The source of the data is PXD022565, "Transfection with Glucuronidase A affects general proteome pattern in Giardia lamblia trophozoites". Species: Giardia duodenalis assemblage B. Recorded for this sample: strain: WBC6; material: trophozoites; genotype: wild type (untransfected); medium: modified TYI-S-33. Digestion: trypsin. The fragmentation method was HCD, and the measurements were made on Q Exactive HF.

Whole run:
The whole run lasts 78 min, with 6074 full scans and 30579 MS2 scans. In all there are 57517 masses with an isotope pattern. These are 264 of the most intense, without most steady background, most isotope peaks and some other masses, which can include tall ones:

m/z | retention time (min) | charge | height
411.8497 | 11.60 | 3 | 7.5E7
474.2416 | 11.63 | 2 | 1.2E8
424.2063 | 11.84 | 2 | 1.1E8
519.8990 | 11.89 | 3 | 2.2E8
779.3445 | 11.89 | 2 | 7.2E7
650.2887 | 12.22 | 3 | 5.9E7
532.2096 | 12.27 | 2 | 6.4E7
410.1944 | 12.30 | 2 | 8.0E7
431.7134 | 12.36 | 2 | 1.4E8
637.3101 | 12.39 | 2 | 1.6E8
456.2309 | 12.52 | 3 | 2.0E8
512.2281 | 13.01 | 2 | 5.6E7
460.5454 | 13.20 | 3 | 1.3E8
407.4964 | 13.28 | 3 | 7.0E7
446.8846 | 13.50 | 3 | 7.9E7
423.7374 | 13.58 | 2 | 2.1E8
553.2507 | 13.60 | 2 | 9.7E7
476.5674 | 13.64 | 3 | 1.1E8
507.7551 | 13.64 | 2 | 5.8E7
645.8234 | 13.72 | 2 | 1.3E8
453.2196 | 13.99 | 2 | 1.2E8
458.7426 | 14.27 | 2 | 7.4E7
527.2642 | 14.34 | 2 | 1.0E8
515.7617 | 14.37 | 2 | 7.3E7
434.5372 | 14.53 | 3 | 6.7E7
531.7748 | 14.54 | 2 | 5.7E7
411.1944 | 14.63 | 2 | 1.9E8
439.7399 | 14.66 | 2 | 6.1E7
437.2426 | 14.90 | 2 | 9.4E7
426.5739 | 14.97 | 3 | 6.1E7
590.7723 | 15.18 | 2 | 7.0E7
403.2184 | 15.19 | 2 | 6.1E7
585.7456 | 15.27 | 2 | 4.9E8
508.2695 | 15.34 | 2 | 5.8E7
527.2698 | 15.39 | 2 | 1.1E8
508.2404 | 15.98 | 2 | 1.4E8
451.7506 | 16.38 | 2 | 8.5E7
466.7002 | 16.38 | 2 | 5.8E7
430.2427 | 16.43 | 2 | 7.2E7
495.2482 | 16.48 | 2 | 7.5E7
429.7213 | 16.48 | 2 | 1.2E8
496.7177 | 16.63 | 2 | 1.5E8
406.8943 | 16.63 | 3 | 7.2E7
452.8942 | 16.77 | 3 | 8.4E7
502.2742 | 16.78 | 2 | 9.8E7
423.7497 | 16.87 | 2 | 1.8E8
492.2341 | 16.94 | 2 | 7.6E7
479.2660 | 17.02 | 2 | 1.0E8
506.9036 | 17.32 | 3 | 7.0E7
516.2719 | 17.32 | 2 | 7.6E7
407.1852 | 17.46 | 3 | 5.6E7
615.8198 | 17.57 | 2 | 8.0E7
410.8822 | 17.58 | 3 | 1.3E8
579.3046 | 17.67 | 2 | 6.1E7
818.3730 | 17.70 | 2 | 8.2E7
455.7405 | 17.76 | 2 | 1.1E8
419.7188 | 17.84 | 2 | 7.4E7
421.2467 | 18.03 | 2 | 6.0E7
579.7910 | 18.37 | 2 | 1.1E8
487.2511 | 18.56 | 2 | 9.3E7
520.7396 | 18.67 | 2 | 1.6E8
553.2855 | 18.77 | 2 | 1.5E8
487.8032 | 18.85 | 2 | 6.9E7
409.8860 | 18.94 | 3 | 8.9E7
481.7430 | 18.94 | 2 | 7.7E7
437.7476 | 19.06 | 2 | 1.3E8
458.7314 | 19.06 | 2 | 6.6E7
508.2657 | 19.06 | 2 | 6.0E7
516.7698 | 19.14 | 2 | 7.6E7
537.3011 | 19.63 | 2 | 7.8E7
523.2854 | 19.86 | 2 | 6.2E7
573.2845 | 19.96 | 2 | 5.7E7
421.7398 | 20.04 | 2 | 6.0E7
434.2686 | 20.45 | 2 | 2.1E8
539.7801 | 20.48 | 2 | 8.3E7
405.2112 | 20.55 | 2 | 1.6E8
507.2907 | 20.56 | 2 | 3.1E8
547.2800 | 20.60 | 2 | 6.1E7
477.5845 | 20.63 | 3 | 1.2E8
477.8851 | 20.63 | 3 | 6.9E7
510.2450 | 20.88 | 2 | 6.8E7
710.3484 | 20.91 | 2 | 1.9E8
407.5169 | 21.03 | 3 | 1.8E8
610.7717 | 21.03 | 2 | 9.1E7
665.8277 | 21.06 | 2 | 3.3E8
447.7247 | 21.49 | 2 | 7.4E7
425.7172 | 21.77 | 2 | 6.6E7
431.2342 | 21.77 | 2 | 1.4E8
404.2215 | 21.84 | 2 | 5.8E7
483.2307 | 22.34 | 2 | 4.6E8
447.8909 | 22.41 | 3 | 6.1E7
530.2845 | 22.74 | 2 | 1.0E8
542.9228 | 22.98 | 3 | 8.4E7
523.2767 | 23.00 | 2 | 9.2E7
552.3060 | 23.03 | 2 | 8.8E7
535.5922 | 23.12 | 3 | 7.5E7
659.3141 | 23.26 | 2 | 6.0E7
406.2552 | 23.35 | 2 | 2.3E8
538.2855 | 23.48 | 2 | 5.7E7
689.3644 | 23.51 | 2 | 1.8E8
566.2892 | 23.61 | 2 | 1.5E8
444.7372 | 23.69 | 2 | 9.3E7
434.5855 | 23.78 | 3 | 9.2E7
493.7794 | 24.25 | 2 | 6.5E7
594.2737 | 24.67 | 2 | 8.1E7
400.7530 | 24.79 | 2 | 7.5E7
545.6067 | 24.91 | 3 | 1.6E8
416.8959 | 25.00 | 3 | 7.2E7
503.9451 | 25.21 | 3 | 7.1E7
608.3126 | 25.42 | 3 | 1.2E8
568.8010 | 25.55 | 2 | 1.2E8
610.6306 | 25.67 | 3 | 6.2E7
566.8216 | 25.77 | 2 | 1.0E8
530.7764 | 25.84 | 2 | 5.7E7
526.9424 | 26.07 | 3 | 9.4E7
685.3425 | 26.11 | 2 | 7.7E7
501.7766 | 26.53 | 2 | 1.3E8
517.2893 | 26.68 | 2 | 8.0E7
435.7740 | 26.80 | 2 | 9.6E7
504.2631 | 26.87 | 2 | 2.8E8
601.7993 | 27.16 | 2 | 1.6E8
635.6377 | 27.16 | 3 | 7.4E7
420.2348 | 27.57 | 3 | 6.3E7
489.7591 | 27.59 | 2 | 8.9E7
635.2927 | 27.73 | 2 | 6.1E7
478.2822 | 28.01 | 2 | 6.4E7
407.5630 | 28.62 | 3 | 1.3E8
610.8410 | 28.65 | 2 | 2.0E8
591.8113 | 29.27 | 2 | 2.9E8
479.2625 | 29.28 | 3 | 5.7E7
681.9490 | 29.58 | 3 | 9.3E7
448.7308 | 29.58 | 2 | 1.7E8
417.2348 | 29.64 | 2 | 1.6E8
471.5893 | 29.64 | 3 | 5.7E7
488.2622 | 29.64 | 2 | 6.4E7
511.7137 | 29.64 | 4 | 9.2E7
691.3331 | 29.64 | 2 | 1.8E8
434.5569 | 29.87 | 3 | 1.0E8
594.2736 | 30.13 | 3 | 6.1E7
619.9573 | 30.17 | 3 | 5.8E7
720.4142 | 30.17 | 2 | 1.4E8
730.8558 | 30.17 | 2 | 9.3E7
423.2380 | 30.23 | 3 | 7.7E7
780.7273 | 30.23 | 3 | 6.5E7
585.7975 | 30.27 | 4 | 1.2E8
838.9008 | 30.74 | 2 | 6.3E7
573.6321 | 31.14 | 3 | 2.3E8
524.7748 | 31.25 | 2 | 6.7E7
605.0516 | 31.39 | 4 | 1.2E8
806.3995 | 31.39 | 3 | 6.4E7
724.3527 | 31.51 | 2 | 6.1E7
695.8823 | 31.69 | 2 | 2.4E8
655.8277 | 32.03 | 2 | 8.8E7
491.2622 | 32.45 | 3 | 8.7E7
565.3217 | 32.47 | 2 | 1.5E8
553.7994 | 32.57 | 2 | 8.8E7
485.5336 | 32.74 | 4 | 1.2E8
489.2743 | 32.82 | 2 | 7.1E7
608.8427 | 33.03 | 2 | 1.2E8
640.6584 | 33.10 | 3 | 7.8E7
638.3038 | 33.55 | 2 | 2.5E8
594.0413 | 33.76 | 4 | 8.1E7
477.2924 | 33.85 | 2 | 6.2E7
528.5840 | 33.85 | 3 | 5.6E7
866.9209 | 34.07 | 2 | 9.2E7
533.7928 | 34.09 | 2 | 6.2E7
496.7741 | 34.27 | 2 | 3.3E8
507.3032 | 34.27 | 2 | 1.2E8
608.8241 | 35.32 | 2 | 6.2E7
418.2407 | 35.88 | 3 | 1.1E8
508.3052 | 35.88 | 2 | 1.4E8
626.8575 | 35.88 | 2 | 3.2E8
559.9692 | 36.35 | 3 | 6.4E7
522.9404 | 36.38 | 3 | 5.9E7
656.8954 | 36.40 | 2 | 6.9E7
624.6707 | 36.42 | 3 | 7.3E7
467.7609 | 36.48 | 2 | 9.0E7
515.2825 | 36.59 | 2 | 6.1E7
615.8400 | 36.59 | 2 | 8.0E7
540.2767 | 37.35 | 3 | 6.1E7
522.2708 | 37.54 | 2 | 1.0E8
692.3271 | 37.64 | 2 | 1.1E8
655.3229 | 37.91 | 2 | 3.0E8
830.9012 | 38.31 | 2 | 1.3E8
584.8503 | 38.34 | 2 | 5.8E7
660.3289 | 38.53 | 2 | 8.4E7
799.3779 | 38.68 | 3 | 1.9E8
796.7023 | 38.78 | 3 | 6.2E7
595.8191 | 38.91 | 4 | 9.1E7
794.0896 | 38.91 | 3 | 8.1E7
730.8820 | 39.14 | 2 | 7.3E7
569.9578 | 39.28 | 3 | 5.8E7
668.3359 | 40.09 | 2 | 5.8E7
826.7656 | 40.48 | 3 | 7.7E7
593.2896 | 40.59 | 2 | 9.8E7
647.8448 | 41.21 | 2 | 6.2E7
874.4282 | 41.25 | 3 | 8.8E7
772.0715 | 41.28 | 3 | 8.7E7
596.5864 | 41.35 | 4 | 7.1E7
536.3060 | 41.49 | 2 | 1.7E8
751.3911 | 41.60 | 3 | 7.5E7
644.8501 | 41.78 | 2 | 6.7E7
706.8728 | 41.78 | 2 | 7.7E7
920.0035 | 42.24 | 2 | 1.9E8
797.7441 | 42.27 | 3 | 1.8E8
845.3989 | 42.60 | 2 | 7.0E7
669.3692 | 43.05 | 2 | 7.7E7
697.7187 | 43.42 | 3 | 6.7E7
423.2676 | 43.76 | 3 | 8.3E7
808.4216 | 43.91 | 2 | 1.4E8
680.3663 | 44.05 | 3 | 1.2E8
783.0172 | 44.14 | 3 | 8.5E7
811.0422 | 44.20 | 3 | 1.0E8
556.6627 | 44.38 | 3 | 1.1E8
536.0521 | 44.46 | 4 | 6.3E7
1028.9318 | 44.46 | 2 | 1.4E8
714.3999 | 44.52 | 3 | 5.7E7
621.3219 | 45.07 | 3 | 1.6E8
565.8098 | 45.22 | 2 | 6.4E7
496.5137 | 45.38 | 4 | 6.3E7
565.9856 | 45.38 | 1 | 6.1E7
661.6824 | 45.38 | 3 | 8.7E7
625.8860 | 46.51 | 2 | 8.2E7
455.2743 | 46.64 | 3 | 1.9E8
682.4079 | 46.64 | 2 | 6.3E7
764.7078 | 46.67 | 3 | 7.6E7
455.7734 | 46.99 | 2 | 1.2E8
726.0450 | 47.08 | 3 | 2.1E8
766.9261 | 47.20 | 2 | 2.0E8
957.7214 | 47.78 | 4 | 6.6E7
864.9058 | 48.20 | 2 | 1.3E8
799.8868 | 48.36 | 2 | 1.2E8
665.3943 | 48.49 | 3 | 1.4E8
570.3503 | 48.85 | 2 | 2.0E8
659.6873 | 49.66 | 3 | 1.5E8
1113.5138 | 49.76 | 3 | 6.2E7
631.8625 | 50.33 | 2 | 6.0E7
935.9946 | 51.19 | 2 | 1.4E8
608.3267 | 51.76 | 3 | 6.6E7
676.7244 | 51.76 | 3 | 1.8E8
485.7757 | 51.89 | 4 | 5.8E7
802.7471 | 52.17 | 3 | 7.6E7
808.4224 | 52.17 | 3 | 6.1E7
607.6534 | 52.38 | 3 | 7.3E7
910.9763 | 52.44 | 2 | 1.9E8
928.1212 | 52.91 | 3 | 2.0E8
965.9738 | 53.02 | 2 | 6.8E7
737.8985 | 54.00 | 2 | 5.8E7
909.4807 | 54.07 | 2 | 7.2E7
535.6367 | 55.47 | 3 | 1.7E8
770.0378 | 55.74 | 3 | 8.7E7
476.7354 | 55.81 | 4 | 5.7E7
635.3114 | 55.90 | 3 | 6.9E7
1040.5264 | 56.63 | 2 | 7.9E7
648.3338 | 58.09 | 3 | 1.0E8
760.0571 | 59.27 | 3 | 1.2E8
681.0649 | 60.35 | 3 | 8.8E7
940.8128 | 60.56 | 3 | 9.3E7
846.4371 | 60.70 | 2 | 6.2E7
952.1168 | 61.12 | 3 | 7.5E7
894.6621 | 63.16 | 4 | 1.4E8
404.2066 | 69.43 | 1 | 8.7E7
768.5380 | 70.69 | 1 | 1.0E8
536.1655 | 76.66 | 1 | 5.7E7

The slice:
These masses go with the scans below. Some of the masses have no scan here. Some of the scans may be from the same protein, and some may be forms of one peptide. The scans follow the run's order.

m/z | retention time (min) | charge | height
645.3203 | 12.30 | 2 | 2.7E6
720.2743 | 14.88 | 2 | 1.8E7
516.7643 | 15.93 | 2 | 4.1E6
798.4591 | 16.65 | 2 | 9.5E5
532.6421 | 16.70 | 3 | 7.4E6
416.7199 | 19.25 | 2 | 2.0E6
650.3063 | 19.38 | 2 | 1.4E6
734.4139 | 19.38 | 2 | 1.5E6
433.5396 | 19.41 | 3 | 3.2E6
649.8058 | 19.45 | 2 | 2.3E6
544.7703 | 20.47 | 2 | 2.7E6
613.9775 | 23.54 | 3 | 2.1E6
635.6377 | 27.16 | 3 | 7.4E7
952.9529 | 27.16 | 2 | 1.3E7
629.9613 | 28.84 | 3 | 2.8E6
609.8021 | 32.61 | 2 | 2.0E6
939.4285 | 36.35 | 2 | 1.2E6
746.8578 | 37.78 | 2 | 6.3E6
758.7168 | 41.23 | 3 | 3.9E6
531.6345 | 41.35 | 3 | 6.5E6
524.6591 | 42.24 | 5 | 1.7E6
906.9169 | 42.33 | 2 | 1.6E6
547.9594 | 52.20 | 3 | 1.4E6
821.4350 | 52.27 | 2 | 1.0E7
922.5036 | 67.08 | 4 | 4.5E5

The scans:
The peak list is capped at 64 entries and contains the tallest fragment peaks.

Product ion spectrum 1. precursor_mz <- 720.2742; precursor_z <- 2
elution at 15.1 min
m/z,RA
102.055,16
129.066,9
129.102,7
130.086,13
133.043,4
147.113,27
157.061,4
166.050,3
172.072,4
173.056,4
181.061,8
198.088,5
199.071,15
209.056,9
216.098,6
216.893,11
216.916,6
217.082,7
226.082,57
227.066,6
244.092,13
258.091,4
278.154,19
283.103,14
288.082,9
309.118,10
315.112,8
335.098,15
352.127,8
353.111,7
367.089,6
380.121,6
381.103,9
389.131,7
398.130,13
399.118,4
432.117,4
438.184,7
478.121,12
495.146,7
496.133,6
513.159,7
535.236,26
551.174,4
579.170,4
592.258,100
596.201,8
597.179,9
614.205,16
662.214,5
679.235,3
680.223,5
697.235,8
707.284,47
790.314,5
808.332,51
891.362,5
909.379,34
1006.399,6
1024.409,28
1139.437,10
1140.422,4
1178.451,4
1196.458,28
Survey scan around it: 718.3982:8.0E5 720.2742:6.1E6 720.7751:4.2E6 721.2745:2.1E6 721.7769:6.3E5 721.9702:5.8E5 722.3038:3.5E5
Possible identities:
1. ENGDDTTDGPC[+57.0215]MK (99%)
Assigned peaks: 147.113 -> y1; 278.154 -> y2; 438.184 -> y3; 535.236 -> y4; 592.258 -> y5; 707.284 -> y6; 808.332 -> y7; 909.379 -> y8; 1024.409 -> y9; 1139.437 -> y10; 1196.458 -> y11; 244.092 -> b2; 129.102 -> y1-H2O; 130.086 -> y1-NH3; 790.314 -> y7-H2O; 891.362 -> y8-H2O; 1006.399 -> y9-H2O; 1178.451 -> y11-H2O; 226.082 -> b2-H2O; 227.066 -> b2-NH3; 283.103 -> b3-H2O; 398.130 -> b4-H2O; 399.118 -> b4-NH3; 513.159 -> b5-H2O; 614.205 -> b6-H2O; 102.055 -> a1; 216.098 -> a2; 172.072 -> internal NG; 173.056 -> internal GD; 199.071 -> internal DT-H2O; 217.082 -> internal DT; 258.091 -> internal PC[+57.0215]; 288.082 -> internal GDD; 315.112 -> internal GPC[+57.0215]; 389.131 -> internal PC[+57.0215]M; 133.043 -> imm(C(cam))

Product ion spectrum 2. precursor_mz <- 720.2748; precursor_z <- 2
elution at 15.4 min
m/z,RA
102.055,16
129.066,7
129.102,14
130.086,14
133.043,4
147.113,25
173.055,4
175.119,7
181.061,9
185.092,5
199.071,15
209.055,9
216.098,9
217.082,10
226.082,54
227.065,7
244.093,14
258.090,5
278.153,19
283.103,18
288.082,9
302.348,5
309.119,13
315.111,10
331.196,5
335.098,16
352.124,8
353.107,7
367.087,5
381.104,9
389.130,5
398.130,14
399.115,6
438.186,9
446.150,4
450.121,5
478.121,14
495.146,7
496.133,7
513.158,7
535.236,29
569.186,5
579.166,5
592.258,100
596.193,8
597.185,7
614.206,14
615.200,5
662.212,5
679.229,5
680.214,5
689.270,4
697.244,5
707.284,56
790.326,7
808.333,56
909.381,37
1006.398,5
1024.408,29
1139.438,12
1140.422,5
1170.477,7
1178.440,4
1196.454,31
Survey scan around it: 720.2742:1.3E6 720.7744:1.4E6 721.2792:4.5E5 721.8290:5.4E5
Same precursor as scan 1 and at about the same time. Recurring here: that scan's y4, y5, y6, y7, y8, y9, y10 and y11.
Possible identities:
1. ENGDDTTDGPC[+57.0215]MK (99%)
Assigned peaks: 147.113 -> y1; 278.153 -> y2; 438.186 -> y3; 535.236 -> y4; 592.258 -> y5; 707.284 -> y6; 808.333 -> y7; 909.381 -> y8; 1024.408 -> y9; 1139.438 -> y10; 1196.454 -> y11; 244.093 -> b2; 129.102 -> y1-H2O; 130.086 -> y1-NH3; 689.270 -> y6-H2O; 790.326 -> y7-H2O; 1006.398 -> y9-H2O; 1178.440 -> y11-H2O; 226.082 -> b2-H2O; 227.065 -> b2-NH3; 283.103 -> b3-H2O; 398.130 -> b4-H2O; 399.115 -> b4-NH3; 513.158 -> b5-H2O; 614.206 -> b6-H2O; 102.055 -> a1; 216.098 -> a2; 173.055 -> internal GD; 199.071 -> internal DT-H2O; 217.082 -> internal DT; 258.090 -> internal PC[+57.0215]; 288.082 -> internal GDD; 315.111 -> internal GPC[+57.0215]; 389.130 -> internal PC[+57.0215]M; 446.150 -> internal GPC[+57.0215]M; 133.043 -> imm(C(cam))

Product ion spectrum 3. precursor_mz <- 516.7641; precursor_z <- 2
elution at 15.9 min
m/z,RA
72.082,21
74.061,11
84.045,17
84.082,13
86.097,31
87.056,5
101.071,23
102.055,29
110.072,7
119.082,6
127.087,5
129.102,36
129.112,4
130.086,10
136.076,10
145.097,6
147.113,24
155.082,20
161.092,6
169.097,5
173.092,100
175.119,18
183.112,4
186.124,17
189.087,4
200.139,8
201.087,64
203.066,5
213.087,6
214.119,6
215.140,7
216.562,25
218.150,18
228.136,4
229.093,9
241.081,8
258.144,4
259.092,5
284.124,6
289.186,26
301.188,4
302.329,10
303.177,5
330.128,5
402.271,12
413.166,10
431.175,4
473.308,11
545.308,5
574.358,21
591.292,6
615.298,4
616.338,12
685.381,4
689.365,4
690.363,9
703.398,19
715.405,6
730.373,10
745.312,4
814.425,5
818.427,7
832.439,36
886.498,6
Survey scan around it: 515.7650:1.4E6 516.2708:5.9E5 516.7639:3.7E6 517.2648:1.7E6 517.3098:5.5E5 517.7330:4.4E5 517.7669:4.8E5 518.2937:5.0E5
Possible identities:
1. AEEETALAAK (99%)
Assigned peaks: 147.113 -> y1; 218.150 -> y2; 289.186 -> y3; 402.271 -> y4; 473.308 -> y5; 574.358 -> y6; 703.398 -> y7; 832.439 -> y8; 201.087 -> b2; 330.128 -> b3; 129.102 -> y1-H2O; 130.086 -> y1-NH3; 200.139 -> y2-H2O; 685.381 -> y7-H2O; 814.425 -> y8-H2O; 173.092 -> a2; 241.081 -> internal EE-H2O; 259.092 -> internal EE; 431.175 -> internal EETA; 74.061 -> imm(T); 84.045 -> imm(E-H2O); 84.082 -> imm(K-NH3); 86.097 -> imm(L/I); 102.055 -> imm(E)

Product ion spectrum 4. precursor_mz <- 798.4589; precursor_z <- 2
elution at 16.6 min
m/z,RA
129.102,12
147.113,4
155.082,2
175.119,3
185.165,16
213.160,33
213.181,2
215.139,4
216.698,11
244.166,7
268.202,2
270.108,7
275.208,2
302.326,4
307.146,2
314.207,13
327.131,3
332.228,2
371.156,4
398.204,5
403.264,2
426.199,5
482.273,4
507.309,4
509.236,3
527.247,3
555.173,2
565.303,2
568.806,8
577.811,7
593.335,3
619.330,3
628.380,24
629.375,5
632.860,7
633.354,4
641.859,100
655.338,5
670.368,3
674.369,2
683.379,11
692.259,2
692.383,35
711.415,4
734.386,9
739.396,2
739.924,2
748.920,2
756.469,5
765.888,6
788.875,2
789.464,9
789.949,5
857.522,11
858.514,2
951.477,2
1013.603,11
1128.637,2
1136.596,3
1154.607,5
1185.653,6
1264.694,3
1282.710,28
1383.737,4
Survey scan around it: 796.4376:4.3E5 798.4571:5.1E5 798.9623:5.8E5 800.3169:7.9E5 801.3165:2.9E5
Possible identities:
1. VITPGDGVTKPQAGKK (50%)
2. VLTPGDGVTKPQAGKK (50%)
Mass alone cannot separate the I and L versions.
Assigned peaks (best match): 147.113 -> y1; 275.208 -> y2; 332.228 -> y3; 403.264 -> y4; 628.380 -> y6; 756.469 -> y7; 857.522 -> y8; 1013.603 -> y10; 507.309 -> y10^2; 1128.637 -> y11; 1185.653 -> y12; 593.335 -> y12^2; 1282.710 -> y13; 641.859 -> y13^2; 1383.737 -> y14; 692.383 -> y14^2; 748.920 -> y15^2; 213.160 -> b2; 314.207 -> b3; 739.396 -> b8; 1264.694 -> b13; 632.860 -> b13^2; 129.102 -> y1-H2O; 633.354 -> y13-NH3^2; 683.379 -> y14-H2O^2; 739.924 -> y15-H2O^2; 565.303 -> b6-H2O; 185.165 -> a2; 789.464 -> precursor-H2O^2; 789.949 -> precursor-NH3^2; 155.082 -> internal PG; 215.139 -> internal IT; 270.108 -> internal PGD; 327.131 -> internal PGDG; 371.156 -> internal TPGD; 426.199 -> internal PGDGV; 482.273 -> internal PQAGK; 527.247 -> internal PGDGVT

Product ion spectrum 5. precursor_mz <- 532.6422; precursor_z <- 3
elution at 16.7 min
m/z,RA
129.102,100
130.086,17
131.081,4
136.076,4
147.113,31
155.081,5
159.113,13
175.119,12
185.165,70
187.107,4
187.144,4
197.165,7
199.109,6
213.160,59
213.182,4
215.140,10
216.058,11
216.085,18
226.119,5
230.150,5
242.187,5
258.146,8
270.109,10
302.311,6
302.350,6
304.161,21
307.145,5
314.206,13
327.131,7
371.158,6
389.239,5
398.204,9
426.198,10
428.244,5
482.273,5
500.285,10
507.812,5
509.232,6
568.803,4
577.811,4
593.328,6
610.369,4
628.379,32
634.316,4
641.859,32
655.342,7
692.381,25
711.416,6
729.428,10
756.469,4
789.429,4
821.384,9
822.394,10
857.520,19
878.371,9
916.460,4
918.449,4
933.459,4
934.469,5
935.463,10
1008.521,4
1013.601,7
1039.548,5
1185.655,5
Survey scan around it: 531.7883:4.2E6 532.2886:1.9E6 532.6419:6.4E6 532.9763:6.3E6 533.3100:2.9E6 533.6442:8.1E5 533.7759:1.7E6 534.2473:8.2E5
Possible identities:
1. VITPGDGVTKPQAGKK (50%)
2. VLTPGDGVTKPQAGKK (50%)
Mass alone cannot separate the I and L versions.
Assigned peaks (best match): 147.113 -> y1; 628.379 -> y6; 756.469 -> y7; 857.520 -> y8; 1013.601 -> y10; 1185.655 -> y12; 593.328 -> y12^2; 641.859 -> y13^2; 428.244 -> y13^3; 692.381 -> y14^2; 213.160 -> b2; 314.206 -> b3; 129.102 -> y1-H2O; 130.086 -> y1-NH3; 185.165 -> a2; 155.081 -> internal PG; 187.144 -> internal IT-CO; 199.109 -> internal TP; 215.140 -> internal IT; 226.119 -> internal PQ; 230.150 -> internal TK; 258.146 -> internal GVT; 270.109 -> internal PGD; 327.131 -> internal PGDG; 371.158 -> internal TPGD; 426.198 -> internal PGDGV; 482.273 -> internal PQAGK

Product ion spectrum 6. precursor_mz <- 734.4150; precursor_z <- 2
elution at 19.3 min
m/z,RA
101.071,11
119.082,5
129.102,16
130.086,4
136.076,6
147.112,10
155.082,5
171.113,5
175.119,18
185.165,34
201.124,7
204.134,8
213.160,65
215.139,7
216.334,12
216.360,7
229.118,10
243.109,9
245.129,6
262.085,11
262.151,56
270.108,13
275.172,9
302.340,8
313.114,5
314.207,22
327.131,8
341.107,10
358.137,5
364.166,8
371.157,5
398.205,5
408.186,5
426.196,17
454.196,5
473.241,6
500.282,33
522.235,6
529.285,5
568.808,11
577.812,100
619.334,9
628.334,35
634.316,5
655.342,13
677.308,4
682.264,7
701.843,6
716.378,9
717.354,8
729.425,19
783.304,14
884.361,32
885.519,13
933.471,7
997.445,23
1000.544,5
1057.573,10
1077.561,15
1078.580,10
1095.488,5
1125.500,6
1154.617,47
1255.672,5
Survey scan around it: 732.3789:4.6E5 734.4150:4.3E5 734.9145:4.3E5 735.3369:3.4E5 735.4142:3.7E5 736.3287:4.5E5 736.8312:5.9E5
Possible identities:
1. VITPGDGVTKPQAGK (50%)
2. VLTPGDGVTKPQAGK (50%)
Mass alone cannot separate the I and L versions.
Assigned peaks (best match): 147.112 -> y1; 204.134 -> y2; 275.172 -> y3; 500.282 -> y5; 729.425 -> y7; 885.519 -> y9; 1000.544 -> y10; 1057.573 -> y11; 529.285 -> y11^2; 1154.617 -> y12; 577.812 -> y12^2; 1255.672 -> y13; 628.334 -> y13^2; 213.160 -> b2; 314.207 -> b3; 129.102 -> y1-H2O; 130.086 -> y1-NH3; 568.808 -> y12-H2O^2; 619.334 -> y13-H2O^2; 185.165 -> a2; 155.082 -> internal PG; 201.124 -> internal VT; 215.139 -> internal IT; 270.108 -> internal PGD; 327.131 -> internal PGDG; 371.157 -> internal TPGD; 426.196 -> internal PGDGV; 101.071 -> imm(Q)

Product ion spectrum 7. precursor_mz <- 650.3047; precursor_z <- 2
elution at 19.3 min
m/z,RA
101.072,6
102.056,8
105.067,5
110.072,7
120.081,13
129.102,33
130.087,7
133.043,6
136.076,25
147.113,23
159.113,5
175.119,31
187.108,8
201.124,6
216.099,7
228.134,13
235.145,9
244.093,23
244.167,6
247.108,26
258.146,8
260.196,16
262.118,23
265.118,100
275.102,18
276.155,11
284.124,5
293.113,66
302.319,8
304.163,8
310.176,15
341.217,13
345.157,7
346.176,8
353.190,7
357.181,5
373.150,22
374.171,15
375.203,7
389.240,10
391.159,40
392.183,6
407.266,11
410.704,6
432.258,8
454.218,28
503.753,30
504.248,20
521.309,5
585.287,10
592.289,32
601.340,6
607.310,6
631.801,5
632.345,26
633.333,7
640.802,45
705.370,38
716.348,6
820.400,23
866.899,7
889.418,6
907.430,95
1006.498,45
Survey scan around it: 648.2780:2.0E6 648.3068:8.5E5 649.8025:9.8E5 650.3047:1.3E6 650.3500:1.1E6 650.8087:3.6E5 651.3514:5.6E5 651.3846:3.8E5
Possible identities:
1. EYVSDIC[+57.0215]KER picked at isotope +1 (99%)
Assigned peaks: 175.119 -> y1; 304.163 -> y2; 432.258 -> y3; 592.289 -> y4; 705.370 -> y5; 353.190 -> y5^2; 820.400 -> y6; 410.704 -> y6^2; 907.430 -> y7; 454.218 -> y7^2; 1006.498 -> y8; 503.753 -> y8^2; 585.287 -> y9^2; 293.113 -> b2; 392.183 -> b3; 889.418 -> y7-H2O; 275.102 -> b2-H2O; 374.171 -> b3-H2O; 102.056 -> a1; 265.118 -> a2; 640.802 -> precursor-H2O^2; 159.113 -> internal VS-CO; 187.108 -> internal VS; 258.146 -> internal KE; 133.043 -> imm(C(cam)); 136.076 -> imm(Y)

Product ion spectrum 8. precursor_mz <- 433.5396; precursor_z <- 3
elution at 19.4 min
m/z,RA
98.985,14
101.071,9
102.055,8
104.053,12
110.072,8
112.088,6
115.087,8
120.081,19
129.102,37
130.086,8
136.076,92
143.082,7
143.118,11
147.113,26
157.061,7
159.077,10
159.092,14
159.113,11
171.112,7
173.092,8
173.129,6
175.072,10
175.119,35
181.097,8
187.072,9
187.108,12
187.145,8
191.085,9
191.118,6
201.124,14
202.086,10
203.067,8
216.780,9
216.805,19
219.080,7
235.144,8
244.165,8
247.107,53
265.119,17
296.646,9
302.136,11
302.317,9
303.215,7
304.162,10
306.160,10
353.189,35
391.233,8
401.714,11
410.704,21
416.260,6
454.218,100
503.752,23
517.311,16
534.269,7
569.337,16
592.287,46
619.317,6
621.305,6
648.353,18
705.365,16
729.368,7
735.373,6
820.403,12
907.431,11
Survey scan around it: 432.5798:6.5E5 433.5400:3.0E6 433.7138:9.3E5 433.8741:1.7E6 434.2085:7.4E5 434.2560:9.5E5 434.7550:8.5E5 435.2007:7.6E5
Possible identities:
1. EYVSDIC[+57.0215]KER (99%)
Assigned peaks: 175.119 -> y1; 304.162 -> y2; 592.287 -> y4; 296.646 -> y4^2; 705.365 -> y5; 353.189 -> y5^2; 820.403 -> y6; 410.704 -> y6^2; 907.431 -> y7; 454.218 -> y7^2; 503.752 -> y8^2; 102.055 -> a1; 265.119 -> a2; 159.113 -> internal VS-CO; 175.072 -> internal SD-CO; 187.108 -> internal VS; 203.067 -> internal SD; 302.136 -> internal VSD; 112.088 -> imm(R-NH3); 136.076 -> imm(Y)

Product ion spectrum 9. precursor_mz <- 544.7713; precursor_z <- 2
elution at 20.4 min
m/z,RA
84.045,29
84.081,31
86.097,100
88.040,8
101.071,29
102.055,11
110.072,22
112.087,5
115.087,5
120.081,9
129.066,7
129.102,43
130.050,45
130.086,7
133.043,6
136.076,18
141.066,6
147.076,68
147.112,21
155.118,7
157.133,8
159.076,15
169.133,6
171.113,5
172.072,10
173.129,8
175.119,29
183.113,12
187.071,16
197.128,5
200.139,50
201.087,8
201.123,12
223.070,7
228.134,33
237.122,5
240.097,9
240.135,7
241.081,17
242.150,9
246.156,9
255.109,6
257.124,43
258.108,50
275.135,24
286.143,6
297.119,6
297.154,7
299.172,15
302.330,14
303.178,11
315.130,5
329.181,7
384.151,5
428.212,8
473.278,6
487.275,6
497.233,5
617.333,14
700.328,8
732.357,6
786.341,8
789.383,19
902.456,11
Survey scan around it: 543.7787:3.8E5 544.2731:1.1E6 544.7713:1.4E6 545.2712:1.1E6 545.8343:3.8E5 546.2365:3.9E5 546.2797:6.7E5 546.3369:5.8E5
Possible identities:
1. ADLGDGSGLAGR (99%)
Assigned peaks: 175.119 -> y1; 303.178 -> y3; 473.278 -> y5; 617.333 -> y7; 732.357 -> y8; 789.383 -> y9; 902.456 -> y10; 187.071 -> b2; 159.076 -> a2; 242.150 -> internal GLA; 299.172 -> internal GLAG; 329.181 -> internal SGLA; 86.097 -> imm(L/I); 88.040 -> imm(D); 112.087 -> imm(R-NH3)

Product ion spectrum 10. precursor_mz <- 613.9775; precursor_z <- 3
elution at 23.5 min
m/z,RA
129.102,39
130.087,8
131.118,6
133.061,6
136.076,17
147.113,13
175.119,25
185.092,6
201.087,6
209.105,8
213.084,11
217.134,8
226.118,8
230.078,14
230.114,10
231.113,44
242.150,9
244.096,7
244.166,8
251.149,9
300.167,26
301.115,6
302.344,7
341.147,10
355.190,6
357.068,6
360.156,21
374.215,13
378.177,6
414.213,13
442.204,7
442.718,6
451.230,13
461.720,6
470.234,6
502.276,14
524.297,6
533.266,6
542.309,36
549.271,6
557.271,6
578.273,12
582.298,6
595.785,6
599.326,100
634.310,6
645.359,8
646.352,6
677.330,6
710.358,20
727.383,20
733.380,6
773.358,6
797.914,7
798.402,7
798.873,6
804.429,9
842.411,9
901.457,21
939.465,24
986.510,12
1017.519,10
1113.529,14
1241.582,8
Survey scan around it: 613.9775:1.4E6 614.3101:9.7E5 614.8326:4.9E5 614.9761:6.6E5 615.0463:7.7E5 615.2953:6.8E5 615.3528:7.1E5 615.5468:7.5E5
Possible identities:
1. KYLHPFDPDQPQAQR (99%)
Assigned peaks: 175.119 -> y1; 374.215 -> y3; 502.276 -> y4; 599.326 -> y5; 300.167 -> y5^2; 727.383 -> y6; 842.411 -> y7; 939.465 -> y8; 470.234 -> y8^2; 542.309 -> b4; 901.457 -> b7; 451.230 -> b7^2; 1113.529 -> b9; 557.271 -> b9^2; 1241.582 -> b10; 582.298 -> y5-NH3; 710.358 -> y6-NH3; 461.720 -> y8-NH3^2; 524.297 -> b4-H2O; 442.718 -> b7-NH3^2; 226.118 -> internal QP; 251.149 -> internal LH; 341.147 -> internal PDQ; 360.156 -> internal PFD; 414.213 -> internal YLH; 136.076 -> imm(Y)

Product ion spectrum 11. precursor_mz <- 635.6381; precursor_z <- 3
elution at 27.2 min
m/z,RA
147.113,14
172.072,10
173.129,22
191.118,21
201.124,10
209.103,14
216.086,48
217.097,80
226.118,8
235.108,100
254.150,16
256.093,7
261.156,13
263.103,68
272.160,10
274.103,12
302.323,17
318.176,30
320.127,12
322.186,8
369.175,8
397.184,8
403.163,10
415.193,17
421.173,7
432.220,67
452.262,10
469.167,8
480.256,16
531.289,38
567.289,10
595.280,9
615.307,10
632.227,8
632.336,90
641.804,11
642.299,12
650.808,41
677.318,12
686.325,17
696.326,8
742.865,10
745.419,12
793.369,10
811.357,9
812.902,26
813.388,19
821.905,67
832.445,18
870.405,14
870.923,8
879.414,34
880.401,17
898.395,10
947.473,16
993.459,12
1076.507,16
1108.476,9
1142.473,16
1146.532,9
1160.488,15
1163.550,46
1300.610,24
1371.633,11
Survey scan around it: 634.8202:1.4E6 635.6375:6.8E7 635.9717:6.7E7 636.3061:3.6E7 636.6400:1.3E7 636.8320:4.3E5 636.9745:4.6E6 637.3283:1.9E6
Possible identities:
1. FDGTIAHSEDSITVNGNK (99%)
Assigned peaks: 147.113 -> y1; 261.156 -> y2; 318.176 -> y3; 432.220 -> y4; 531.289 -> y5; 632.336 -> y6; 745.419 -> y7; 832.445 -> y8; 947.473 -> y9; 1076.507 -> y10; 1163.550 -> y11; 1300.610 -> y12; 650.808 -> y12^2; 1371.633 -> y13; 686.325 -> y13^2; 742.865 -> y14^2; 821.905 -> y16^2; 879.414 -> y17^2; 263.103 -> b2; 320.127 -> b3; 421.173 -> b4; 415.193 -> b8^2; 1160.488 -> b11; 615.307 -> y6-NH3; 1146.532 -> y11-NH3; 641.804 -> y12-H2O^2; 642.299 -> y12-NH3^2; 677.318 -> y13-H2O^2; 812.902 -> y16-H2O^2; 813.388 -> y16-NH3^2; 870.405 -> y17-H2O^2; 403.163 -> b4-H2O; 811.357 -> b8-H2O; 1142.473 -> b11-H2O; 235.108 -> a2; 172.072 -> internal NG; 173.129 -> internal SI-CO; 201.124 -> internal SI; 209.103 -> internal AH; 254.150 -> internal GTI-H2O; 256.093 -> internal DGT-H2O; 272.160 -> internal GTI; 274.103 -> internal DGT; 322.186 -> internal IAH; 469.167 -> internal HSED

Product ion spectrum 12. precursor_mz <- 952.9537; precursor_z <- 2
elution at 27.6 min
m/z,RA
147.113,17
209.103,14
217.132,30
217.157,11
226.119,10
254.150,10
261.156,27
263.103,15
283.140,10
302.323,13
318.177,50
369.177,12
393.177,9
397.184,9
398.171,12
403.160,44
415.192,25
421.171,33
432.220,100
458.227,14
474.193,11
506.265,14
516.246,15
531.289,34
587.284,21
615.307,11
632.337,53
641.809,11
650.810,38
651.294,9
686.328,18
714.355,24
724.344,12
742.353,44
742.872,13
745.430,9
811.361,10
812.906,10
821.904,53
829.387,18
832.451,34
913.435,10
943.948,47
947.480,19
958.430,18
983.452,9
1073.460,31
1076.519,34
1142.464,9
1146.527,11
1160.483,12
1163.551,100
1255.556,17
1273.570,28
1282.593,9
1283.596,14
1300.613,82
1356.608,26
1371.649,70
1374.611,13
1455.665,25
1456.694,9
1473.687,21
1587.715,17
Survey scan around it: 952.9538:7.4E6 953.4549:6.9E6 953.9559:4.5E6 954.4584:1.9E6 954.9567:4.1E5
The same neutral mass as scan 11, at another charge and at about the same time. Shared peaks include scan 11's y10, y11, y12, y12^2, y13, y13^2, y14^2 and y16^2.
Possible identities:
1. FDGTIAHSEDSITVNGNK (99%)
Assigned peaks: 147.113 -> y1; 261.156 -> y2; 318.177 -> y3; 432.220 -> y4; 531.289 -> y5; 632.337 -> y6; 832.451 -> y8; 947.480 -> y9; 1076.519 -> y10; 1163.551 -> y11; 1300.613 -> y12; 650.810 -> y12^2; 1371.649 -> y13; 686.328 -> y13^2; 742.872 -> y14^2; 821.904 -> y16^2; 263.103 -> b2; 421.171 -> b4; 742.353 -> b7; 829.387 -> b8; 958.430 -> b9; 1073.460 -> b10; 1160.483 -> b11; 1273.570 -> b12; 1374.611 -> b13; 1473.687 -> b14; 415.192 -> y4-NH3; 615.307 -> y6-NH3; 1146.527 -> y11-NH3; 1282.593 -> y12-H2O; 1283.596 -> y12-NH3; 641.809 -> y12-H2O^2; 812.906 -> y16-H2O^2; 403.160 -> b4-H2O; 516.246 -> b5-H2O; 587.284 -> b6-H2O; 724.344 -> b7-H2O; 1255.556 -> b12-H2O; 1356.608 -> b13-H2O; 1455.665 -> b14-H2O; 393.177 -> a4; 714.355 -> a7; 943.948 -> precursor-H2O^2; 209.103 -> internal AH

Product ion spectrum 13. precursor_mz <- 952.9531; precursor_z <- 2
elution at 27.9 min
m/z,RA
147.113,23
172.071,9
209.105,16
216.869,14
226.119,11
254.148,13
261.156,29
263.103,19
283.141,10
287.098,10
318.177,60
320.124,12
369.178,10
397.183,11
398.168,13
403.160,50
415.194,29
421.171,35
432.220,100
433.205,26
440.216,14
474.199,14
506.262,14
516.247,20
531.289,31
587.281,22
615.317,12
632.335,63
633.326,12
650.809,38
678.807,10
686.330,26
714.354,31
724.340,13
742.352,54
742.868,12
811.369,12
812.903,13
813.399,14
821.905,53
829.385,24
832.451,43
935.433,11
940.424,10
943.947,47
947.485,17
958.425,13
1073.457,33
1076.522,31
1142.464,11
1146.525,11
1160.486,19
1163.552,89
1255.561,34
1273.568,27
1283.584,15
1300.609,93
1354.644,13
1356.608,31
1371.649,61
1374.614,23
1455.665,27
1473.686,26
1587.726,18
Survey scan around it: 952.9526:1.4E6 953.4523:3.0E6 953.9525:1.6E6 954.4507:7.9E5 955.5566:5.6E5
The same neutral mass as scan 11, in a different charge state. The peaks in common include scan 11's y10, y11, y12, y12^2, y13, y13^2, y14^2 and y16^2.
Possible identities:
1. FDGTIAHSEDSITVNGNK (99%)
Assigned peaks: 147.113 -> y1; 261.156 -> y2; 318.177 -> y3; 432.220 -> y4; 531.289 -> y5; 632.335 -> y6; 832.451 -> y8; 947.485 -> y9; 1076.522 -> y10; 1163.552 -> y11; 1300.609 -> y12; 650.809 -> y12^2; 1371.649 -> y13; 686.330 -> y13^2; 742.868 -> y14^2; 821.905 -> y16^2; 263.103 -> b2; 320.124 -> b3; 421.171 -> b4; 742.352 -> b7; 829.385 -> b8; 958.425 -> b9; 1073.457 -> b10; 1160.486 -> b11; 1273.568 -> b12; 1374.614 -> b13; 1473.686 -> b14; 1587.726 -> b15; 415.194 -> y4-NH3; 1146.525 -> y11-NH3; 1283.584 -> y12-NH3; 812.903 -> y16-H2O^2; 813.399 -> y16-NH3^2; 403.160 -> b4-H2O; 516.247 -> b5-H2O; 587.281 -> b6-H2O; 724.340 -> b7-H2O; 811.369 -> b8-H2O; 940.424 -> b9-H2O; 1142.464 -> b11-H2O; 1255.561 -> b12-H2O; 1356.608 -> b13-H2O; 678.807 -> b13-H2O^2; 1455.665 -> b14-H2O; 714.354 -> a7; 943.947 -> precursor-H2O^2; 172.071 -> internal NG; 209.105 -> internal AH

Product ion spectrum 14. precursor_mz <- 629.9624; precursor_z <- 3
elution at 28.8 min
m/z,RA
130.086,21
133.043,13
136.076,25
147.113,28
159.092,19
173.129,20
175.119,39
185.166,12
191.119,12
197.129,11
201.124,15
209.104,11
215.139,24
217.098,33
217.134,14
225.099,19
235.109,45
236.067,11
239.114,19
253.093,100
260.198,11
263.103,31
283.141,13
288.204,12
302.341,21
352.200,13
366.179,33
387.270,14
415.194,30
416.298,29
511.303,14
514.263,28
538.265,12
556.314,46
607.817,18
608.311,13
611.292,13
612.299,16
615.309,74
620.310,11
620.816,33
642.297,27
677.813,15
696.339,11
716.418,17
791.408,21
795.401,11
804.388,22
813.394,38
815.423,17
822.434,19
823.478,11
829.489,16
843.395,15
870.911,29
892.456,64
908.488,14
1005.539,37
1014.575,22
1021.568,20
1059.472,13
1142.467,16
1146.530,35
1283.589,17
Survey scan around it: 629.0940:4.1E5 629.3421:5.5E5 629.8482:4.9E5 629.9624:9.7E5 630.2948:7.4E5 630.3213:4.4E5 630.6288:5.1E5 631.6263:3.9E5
Possible identities:
1. FDGTIAHSEDSITVNGN[-17.0265]K (45%)
2. FDGTIAHSEDSITVN[-17.0265]GNK (30%)
The doubt is over which residue is modified.
Assigned peaks (best match): 147.113 -> y1; 415.194 -> y4; 514.263 -> y5; 615.309 -> y6; 815.423 -> y8; 1146.530 -> y11; 1283.589 -> y12; 642.297 -> y12^2; 677.813 -> y13^2; 813.394 -> y16^2; 870.911 -> y17^2; 263.103 -> b2; 130.086 -> y1-NH3; 283.141 -> y3-H2O; 804.388 -> y16-H2O^2; 1142.467 -> b11-H2O; 235.109 -> a2

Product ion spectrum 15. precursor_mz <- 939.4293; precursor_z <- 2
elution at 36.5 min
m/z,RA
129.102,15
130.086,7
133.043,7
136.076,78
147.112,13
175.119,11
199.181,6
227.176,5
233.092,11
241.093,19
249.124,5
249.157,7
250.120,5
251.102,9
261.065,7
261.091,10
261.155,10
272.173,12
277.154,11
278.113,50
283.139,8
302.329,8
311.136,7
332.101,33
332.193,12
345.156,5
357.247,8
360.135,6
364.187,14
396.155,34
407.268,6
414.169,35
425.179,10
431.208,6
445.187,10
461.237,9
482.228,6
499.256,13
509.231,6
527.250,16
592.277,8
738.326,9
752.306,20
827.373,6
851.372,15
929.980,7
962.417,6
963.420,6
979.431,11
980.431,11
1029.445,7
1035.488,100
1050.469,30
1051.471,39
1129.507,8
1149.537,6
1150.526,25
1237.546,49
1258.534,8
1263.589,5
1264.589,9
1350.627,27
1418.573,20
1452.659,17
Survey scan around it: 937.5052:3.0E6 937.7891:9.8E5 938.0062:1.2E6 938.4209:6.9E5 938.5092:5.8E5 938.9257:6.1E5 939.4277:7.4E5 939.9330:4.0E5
Possible identities:
1. YNFTSNVAQVC[+57.0215]MEANK picked at isotope +2 (99%)
Assigned peaks: 147.112 -> y1; 261.155 -> y2; 332.193 -> y3; 461.237 -> y4; 592.277 -> y5; 752.306 -> y6; 851.372 -> y7; 979.431 -> y8; 1050.469 -> y9; 1149.537 -> y10; 1263.589 -> y11; 278.113 -> b2; 425.179 -> b3; 129.102 -> y1-H2O; 130.086 -> y1-NH3; 250.120 -> a2; 133.043 -> imm(C(cam)); 136.076 -> imm(Y); 980.431 -> y8 isotope; 1051.471 -> y9 isotope; 1264.589 -> y11 isotope

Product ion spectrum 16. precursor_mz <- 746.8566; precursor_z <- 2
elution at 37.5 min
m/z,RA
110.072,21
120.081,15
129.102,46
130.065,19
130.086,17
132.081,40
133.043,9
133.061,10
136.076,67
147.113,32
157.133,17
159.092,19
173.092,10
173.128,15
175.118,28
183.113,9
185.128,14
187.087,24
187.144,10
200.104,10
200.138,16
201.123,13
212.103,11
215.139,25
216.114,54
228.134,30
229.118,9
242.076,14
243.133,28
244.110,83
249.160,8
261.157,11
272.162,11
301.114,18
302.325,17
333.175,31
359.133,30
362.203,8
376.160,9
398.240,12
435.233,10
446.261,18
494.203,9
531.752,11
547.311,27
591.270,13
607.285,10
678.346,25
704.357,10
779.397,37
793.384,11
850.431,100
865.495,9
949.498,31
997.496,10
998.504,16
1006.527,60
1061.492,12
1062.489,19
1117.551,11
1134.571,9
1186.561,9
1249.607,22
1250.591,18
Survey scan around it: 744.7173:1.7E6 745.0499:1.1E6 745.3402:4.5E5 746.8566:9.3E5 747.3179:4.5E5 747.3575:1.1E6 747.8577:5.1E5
Possible identities:
1. GWDQGVATMTLGEK (99%)
Assigned peaks: 147.113 -> y1; 333.175 -> y3; 446.261 -> y4; 547.311 -> y5; 678.346 -> y6; 779.397 -> y7; 850.431 -> y8; 949.498 -> y9; 1006.527 -> y10; 1134.571 -> y11; 1249.607 -> y12; 244.110 -> b2; 359.133 -> b3; 129.102 -> y1-H2O; 130.086 -> y1-NH3; 1117.551 -> y11-NH3; 216.114 -> a2; 173.092 -> internal AT; 187.144 -> internal TL-CO; 215.139 -> internal TL; 228.134 -> internal GVA; 272.162 -> internal VAT; 301.114 -> internal DQG; 159.092 -> imm(W)

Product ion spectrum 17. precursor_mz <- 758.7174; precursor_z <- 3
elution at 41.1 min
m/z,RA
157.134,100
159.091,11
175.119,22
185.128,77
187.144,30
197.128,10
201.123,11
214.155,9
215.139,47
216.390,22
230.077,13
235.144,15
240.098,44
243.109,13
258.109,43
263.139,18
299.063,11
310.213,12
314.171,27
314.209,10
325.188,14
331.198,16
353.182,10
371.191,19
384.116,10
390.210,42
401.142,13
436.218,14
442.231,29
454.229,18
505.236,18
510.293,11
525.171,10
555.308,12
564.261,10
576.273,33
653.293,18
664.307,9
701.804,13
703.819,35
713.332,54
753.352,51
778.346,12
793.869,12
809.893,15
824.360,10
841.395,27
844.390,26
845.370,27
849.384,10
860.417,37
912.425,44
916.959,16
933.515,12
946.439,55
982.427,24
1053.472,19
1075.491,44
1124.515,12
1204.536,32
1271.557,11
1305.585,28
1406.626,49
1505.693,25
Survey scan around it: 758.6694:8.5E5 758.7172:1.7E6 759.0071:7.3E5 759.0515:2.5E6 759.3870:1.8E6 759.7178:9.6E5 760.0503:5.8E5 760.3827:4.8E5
Possible identities:
1. ALEQITIVTTEYAQHADSQR (99%)
Assigned peaks: 175.119 -> y1; 390.210 -> y3; 505.236 -> y4; 576.273 -> y5; 713.332 -> y6; 841.395 -> y7; 912.425 -> y8; 1075.491 -> y9; 1204.536 -> y10; 1305.585 -> y11; 653.293 -> y11^2; 1406.626 -> y12; 703.819 -> y12^2; 1505.693 -> y13; 753.352 -> y13^2; 809.893 -> y14^2; 860.417 -> y15^2; 916.959 -> y16^2; 185.128 -> b2; 314.171 -> b3; 442.231 -> b4; 555.308 -> b5; 824.360 -> y7-NH3; 157.134 -> a2; 187.144 -> internal IT-CO; 197.128 -> internal IT-H2O; 201.123 -> internal VT; 215.139 -> internal IT; 240.098 -> internal EQ-H2O; 258.109 -> internal EQ; 314.209 -> internal TIV; 353.182 -> internal LEQ-H2O; 371.191 -> internal LEQ

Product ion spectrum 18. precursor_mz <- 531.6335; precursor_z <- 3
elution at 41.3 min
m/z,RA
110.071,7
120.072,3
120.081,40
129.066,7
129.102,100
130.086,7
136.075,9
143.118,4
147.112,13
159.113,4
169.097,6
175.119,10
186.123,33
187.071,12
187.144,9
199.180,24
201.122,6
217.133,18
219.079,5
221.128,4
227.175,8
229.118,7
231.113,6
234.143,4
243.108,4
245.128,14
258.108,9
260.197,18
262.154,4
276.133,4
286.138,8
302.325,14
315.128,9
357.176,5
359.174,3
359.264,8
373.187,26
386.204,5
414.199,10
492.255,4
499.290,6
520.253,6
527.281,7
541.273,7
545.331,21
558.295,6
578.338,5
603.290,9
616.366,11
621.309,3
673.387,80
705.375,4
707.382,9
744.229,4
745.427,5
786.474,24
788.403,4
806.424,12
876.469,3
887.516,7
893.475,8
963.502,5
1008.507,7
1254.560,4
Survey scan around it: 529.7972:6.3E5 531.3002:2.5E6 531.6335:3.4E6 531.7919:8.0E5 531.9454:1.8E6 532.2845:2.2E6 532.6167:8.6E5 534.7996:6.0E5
Possible identities:
1. GKPFQFTLGAGEVIK picked at isotope +1 (99%)
Assigned peaks: 147.112 -> y1; 260.197 -> y2; 359.264 -> y3; 545.331 -> y5; 616.366 -> y6; 673.387 -> y7; 786.474 -> y8; 887.516 -> y9; 186.123 -> b2; 558.295 -> b5; 705.375 -> b6; 806.424 -> b7; 129.102 -> y1-H2O; 130.086 -> y1-NH3; 169.097 -> b2-NH3; 541.273 -> b5-NH3; 788.403 -> b7-H2O; 129.066 -> internal GA; 187.071 -> internal GE; 201.122 -> internal EV-CO; 217.133 -> internal PF-CO; 229.118 -> internal EV; 245.128 -> internal PF; 258.108 -> internal AGE; 276.133 -> internal FQ; 286.138 -> internal GEV; 315.128 -> internal GAGE; 357.176 -> internal AGEV; 373.187 -> internal PFQ; 520.253 -> internal PFQF; 120.081 -> imm(F)

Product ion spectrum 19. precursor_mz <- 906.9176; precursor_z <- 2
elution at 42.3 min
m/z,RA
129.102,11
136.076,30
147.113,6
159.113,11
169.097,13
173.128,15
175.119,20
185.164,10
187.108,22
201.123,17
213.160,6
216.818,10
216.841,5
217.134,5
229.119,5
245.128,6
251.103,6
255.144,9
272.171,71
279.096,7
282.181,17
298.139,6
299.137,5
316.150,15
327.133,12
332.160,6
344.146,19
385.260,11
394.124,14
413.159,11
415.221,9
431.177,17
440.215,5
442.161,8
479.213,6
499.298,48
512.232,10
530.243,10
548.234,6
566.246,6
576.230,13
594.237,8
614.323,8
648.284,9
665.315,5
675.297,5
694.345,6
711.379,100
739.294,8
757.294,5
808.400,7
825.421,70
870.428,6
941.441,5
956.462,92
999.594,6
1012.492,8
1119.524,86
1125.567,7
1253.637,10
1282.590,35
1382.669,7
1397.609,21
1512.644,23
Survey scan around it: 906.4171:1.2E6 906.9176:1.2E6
Possible identities:
1. VSLDDYYMNPDNIPR picked at isotope +1 (99%)
Assigned peaks: 175.119 -> y1; 272.171 -> y2; 385.260 -> y3; 499.298 -> y4; 614.323 -> y5; 711.379 -> y6; 825.421 -> y7; 956.462 -> y8; 1119.524 -> y9; 1282.590 -> y10; 1397.609 -> y11; 1512.644 -> y12; 187.108 -> b2; 415.221 -> b4; 530.243 -> b5; 255.144 -> y2-NH3; 694.345 -> y6-NH3; 808.400 -> y7-NH3; 169.097 -> b2-H2O; 282.181 -> b3-H2O; 512.232 -> b5-H2O; 675.297 -> b6-H2O; 159.113 -> a2; 173.128 -> internal SL-CO; 201.123 -> internal SL; 229.119 -> internal LD; 251.103 -> internal DY-CO; 279.096 -> internal DY; 298.139 -> internal SLD-H2O; 299.137 -> internal YY-CO; 316.150 -> internal SLD; 327.133 -> internal YY; 344.146 -> internal LDD; 394.124 -> internal DDY; 431.177 -> internal SLDD; 440.215 -> internal PDNI; 442.161 -> internal DYY; 136.076 -> imm(Y)

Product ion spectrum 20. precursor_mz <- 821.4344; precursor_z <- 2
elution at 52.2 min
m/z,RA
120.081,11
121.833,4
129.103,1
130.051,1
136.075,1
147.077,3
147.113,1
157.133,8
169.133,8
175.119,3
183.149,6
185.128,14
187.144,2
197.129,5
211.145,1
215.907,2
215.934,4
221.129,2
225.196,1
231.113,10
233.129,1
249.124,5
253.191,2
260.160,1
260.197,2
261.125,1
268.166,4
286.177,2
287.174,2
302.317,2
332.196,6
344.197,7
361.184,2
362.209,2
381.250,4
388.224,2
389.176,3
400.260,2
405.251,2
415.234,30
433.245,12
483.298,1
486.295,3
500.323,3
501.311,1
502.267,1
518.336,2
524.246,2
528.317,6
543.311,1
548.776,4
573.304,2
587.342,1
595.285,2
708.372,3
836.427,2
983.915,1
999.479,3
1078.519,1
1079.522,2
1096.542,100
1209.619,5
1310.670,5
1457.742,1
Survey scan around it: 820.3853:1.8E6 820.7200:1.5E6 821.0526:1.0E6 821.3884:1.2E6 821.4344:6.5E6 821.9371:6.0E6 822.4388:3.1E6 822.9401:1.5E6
Possible identities:
1. ALFTIPYQLAYGER (99%)
Assigned peaks: 175.119 -> y1; 361.184 -> y3; 524.246 -> y4; 595.285 -> y5; 708.372 -> y6; 836.427 -> y7; 1096.542 -> y9; 548.776 -> y9^2; 1209.619 -> y10; 1310.670 -> y11; 1457.742 -> y12; 185.128 -> b2; 332.196 -> b3; 433.245 -> b4; 1079.522 -> y9-NH3; 415.234 -> b4-H2O; 528.317 -> b5-H2O; 157.133 -> a2; 405.251 -> a4; 183.149 -> internal IP-CO; 211.145 -> internal IP; 221.129 -> internal FT-CO; 231.113 -> internal FT-H2O; 233.129 -> internal PY-CO; 249.124 -> internal FT; 261.125 -> internal PY; 344.197 -> internal LFT-H2O; 362.209 -> internal LFT; 502.267 -> internal IPYQ; 573.304 -> internal PYQLA; 120.081 -> imm(F); 136.075 -> imm(Y)

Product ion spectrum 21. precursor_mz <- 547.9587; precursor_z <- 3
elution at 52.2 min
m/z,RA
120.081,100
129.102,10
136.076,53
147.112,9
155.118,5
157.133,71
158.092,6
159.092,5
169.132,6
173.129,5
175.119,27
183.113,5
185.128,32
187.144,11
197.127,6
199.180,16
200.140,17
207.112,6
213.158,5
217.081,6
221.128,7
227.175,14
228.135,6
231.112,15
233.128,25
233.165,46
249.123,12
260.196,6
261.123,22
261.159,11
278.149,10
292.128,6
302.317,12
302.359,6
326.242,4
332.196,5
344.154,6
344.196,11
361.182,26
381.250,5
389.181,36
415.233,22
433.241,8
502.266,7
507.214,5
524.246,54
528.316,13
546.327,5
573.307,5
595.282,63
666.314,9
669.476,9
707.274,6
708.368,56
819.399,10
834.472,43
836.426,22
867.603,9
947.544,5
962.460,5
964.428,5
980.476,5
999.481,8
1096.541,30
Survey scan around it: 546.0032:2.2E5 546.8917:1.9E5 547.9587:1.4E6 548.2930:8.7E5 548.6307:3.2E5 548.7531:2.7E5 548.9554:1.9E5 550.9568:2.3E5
The same neutral mass as scan 20, at another charge and at about the same time. Recurring here: that scan's b4, y1, y3, y4, y5, y6, y7 and y9.
Possible identities:
1. ALFTIPYQLAYGER (99%)
Assigned peaks: 175.119 -> y1; 361.182 -> y3; 524.246 -> y4; 595.282 -> y5; 708.368 -> y6; 836.426 -> y7; 999.481 -> y8; 1096.541 -> y9; 185.128 -> b2; 332.196 -> b3; 433.241 -> b4; 546.327 -> b5; 158.092 -> y1-NH3; 344.154 -> y3-NH3; 507.214 -> y4-NH3; 819.399 -> y7-NH3; 415.233 -> b4-H2O; 528.316 -> b5-H2O; 157.133 -> a2; 221.128 -> internal FT-CO; 231.112 -> internal FT-H2O; 233.128 -> internal PY-CO; 233.165 -> internal LF-CO; 249.123 -> internal FT; 261.123 -> internal PY; 261.159 -> internal LF; 292.128 -> internal YQ; 389.181 -> internal PYQ; 502.266 -> internal IPYQ; 120.081 -> imm(F); 136.076 -> imm(Y)

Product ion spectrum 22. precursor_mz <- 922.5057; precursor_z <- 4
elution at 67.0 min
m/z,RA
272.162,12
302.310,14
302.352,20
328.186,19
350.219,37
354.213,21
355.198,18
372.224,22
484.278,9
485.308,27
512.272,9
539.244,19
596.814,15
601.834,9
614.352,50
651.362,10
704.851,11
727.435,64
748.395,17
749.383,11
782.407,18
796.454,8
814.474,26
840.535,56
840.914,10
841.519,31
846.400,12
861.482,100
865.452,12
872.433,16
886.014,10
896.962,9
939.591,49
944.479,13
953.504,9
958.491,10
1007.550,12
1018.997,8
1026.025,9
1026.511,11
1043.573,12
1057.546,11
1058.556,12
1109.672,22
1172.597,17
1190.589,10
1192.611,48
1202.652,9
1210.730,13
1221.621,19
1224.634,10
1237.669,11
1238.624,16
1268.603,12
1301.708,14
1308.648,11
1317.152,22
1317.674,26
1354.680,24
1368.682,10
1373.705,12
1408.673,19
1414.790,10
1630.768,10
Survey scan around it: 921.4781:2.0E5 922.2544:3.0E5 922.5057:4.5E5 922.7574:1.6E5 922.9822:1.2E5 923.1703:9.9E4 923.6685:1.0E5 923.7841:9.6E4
Possible identities: unassigned

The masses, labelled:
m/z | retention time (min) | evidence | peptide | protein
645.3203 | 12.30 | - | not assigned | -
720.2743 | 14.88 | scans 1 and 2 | ENGDDTTDGPC[+57.0215]MK | -
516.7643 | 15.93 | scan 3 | AEEETALAAK | -
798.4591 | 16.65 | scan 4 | VITPGDGVTKPQAGKK (I or L uncertain) | peptidylprolyl isomerase (A0A132NU45)
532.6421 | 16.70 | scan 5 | VITPGDGVTKPQAGKK (I or L uncertain) | peptidylprolyl isomerase (A0A132NU45)
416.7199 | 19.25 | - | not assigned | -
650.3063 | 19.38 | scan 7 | EYVSDIC[+57.0215]KER picked at isotope +1 | -
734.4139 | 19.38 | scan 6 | VITPGDGVTKPQAGK (I or L uncertain) | peptidylprolyl isomerase (A0A132NU45)
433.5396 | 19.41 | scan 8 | EYVSDIC[+57.0215]KER | -
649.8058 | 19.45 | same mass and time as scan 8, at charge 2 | EYVSDIC[+57.0215]KER | -
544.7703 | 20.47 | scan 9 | ADLGDGSGLAGR | -
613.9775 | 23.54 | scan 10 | KYLHPFDPDQPQAQR | -
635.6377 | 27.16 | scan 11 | FDGTIAHSEDSITVNGNK | -
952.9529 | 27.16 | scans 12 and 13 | FDGTIAHSEDSITVNGNK | -
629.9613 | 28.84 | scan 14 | FDGTIAHSEDSITVNGN[-17.0265]K (only a guess) | -
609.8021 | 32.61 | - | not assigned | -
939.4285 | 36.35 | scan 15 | YNFTSNVAQVC[+57.0215]MEANK picked at isotope +2 | -
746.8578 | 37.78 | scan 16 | GWDQGVATMTLGEK | peptidylprolyl isomerase (A0A132NU45)
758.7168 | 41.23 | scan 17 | ALEQITIVTTEYAQHADSQR | -
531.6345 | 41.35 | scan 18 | GKPFQFTLGAGEVIK picked at isotope +1 | peptidylprolyl isomerase (A0A132NU45)
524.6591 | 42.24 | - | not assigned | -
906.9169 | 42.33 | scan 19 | VSLDDYYMNPDNIPR picked at isotope +1 | -
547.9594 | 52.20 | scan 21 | ALFTIPYQLAYGER | peptidylprolyl isomerase (A0A132NU45)
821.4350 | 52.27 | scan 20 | ALFTIPYQLAYGER | peptidylprolyl isomerase (A0A132NU45)
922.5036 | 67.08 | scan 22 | not assigned | -

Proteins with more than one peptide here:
- Scans 4, 5, 6, 16, 18, 20 and 21: 5 peptides of peptidylprolyl isomerase (QR46_2388, A0A132NU45). These scans cover residues 9-24 and 46-88 of its 109 residues.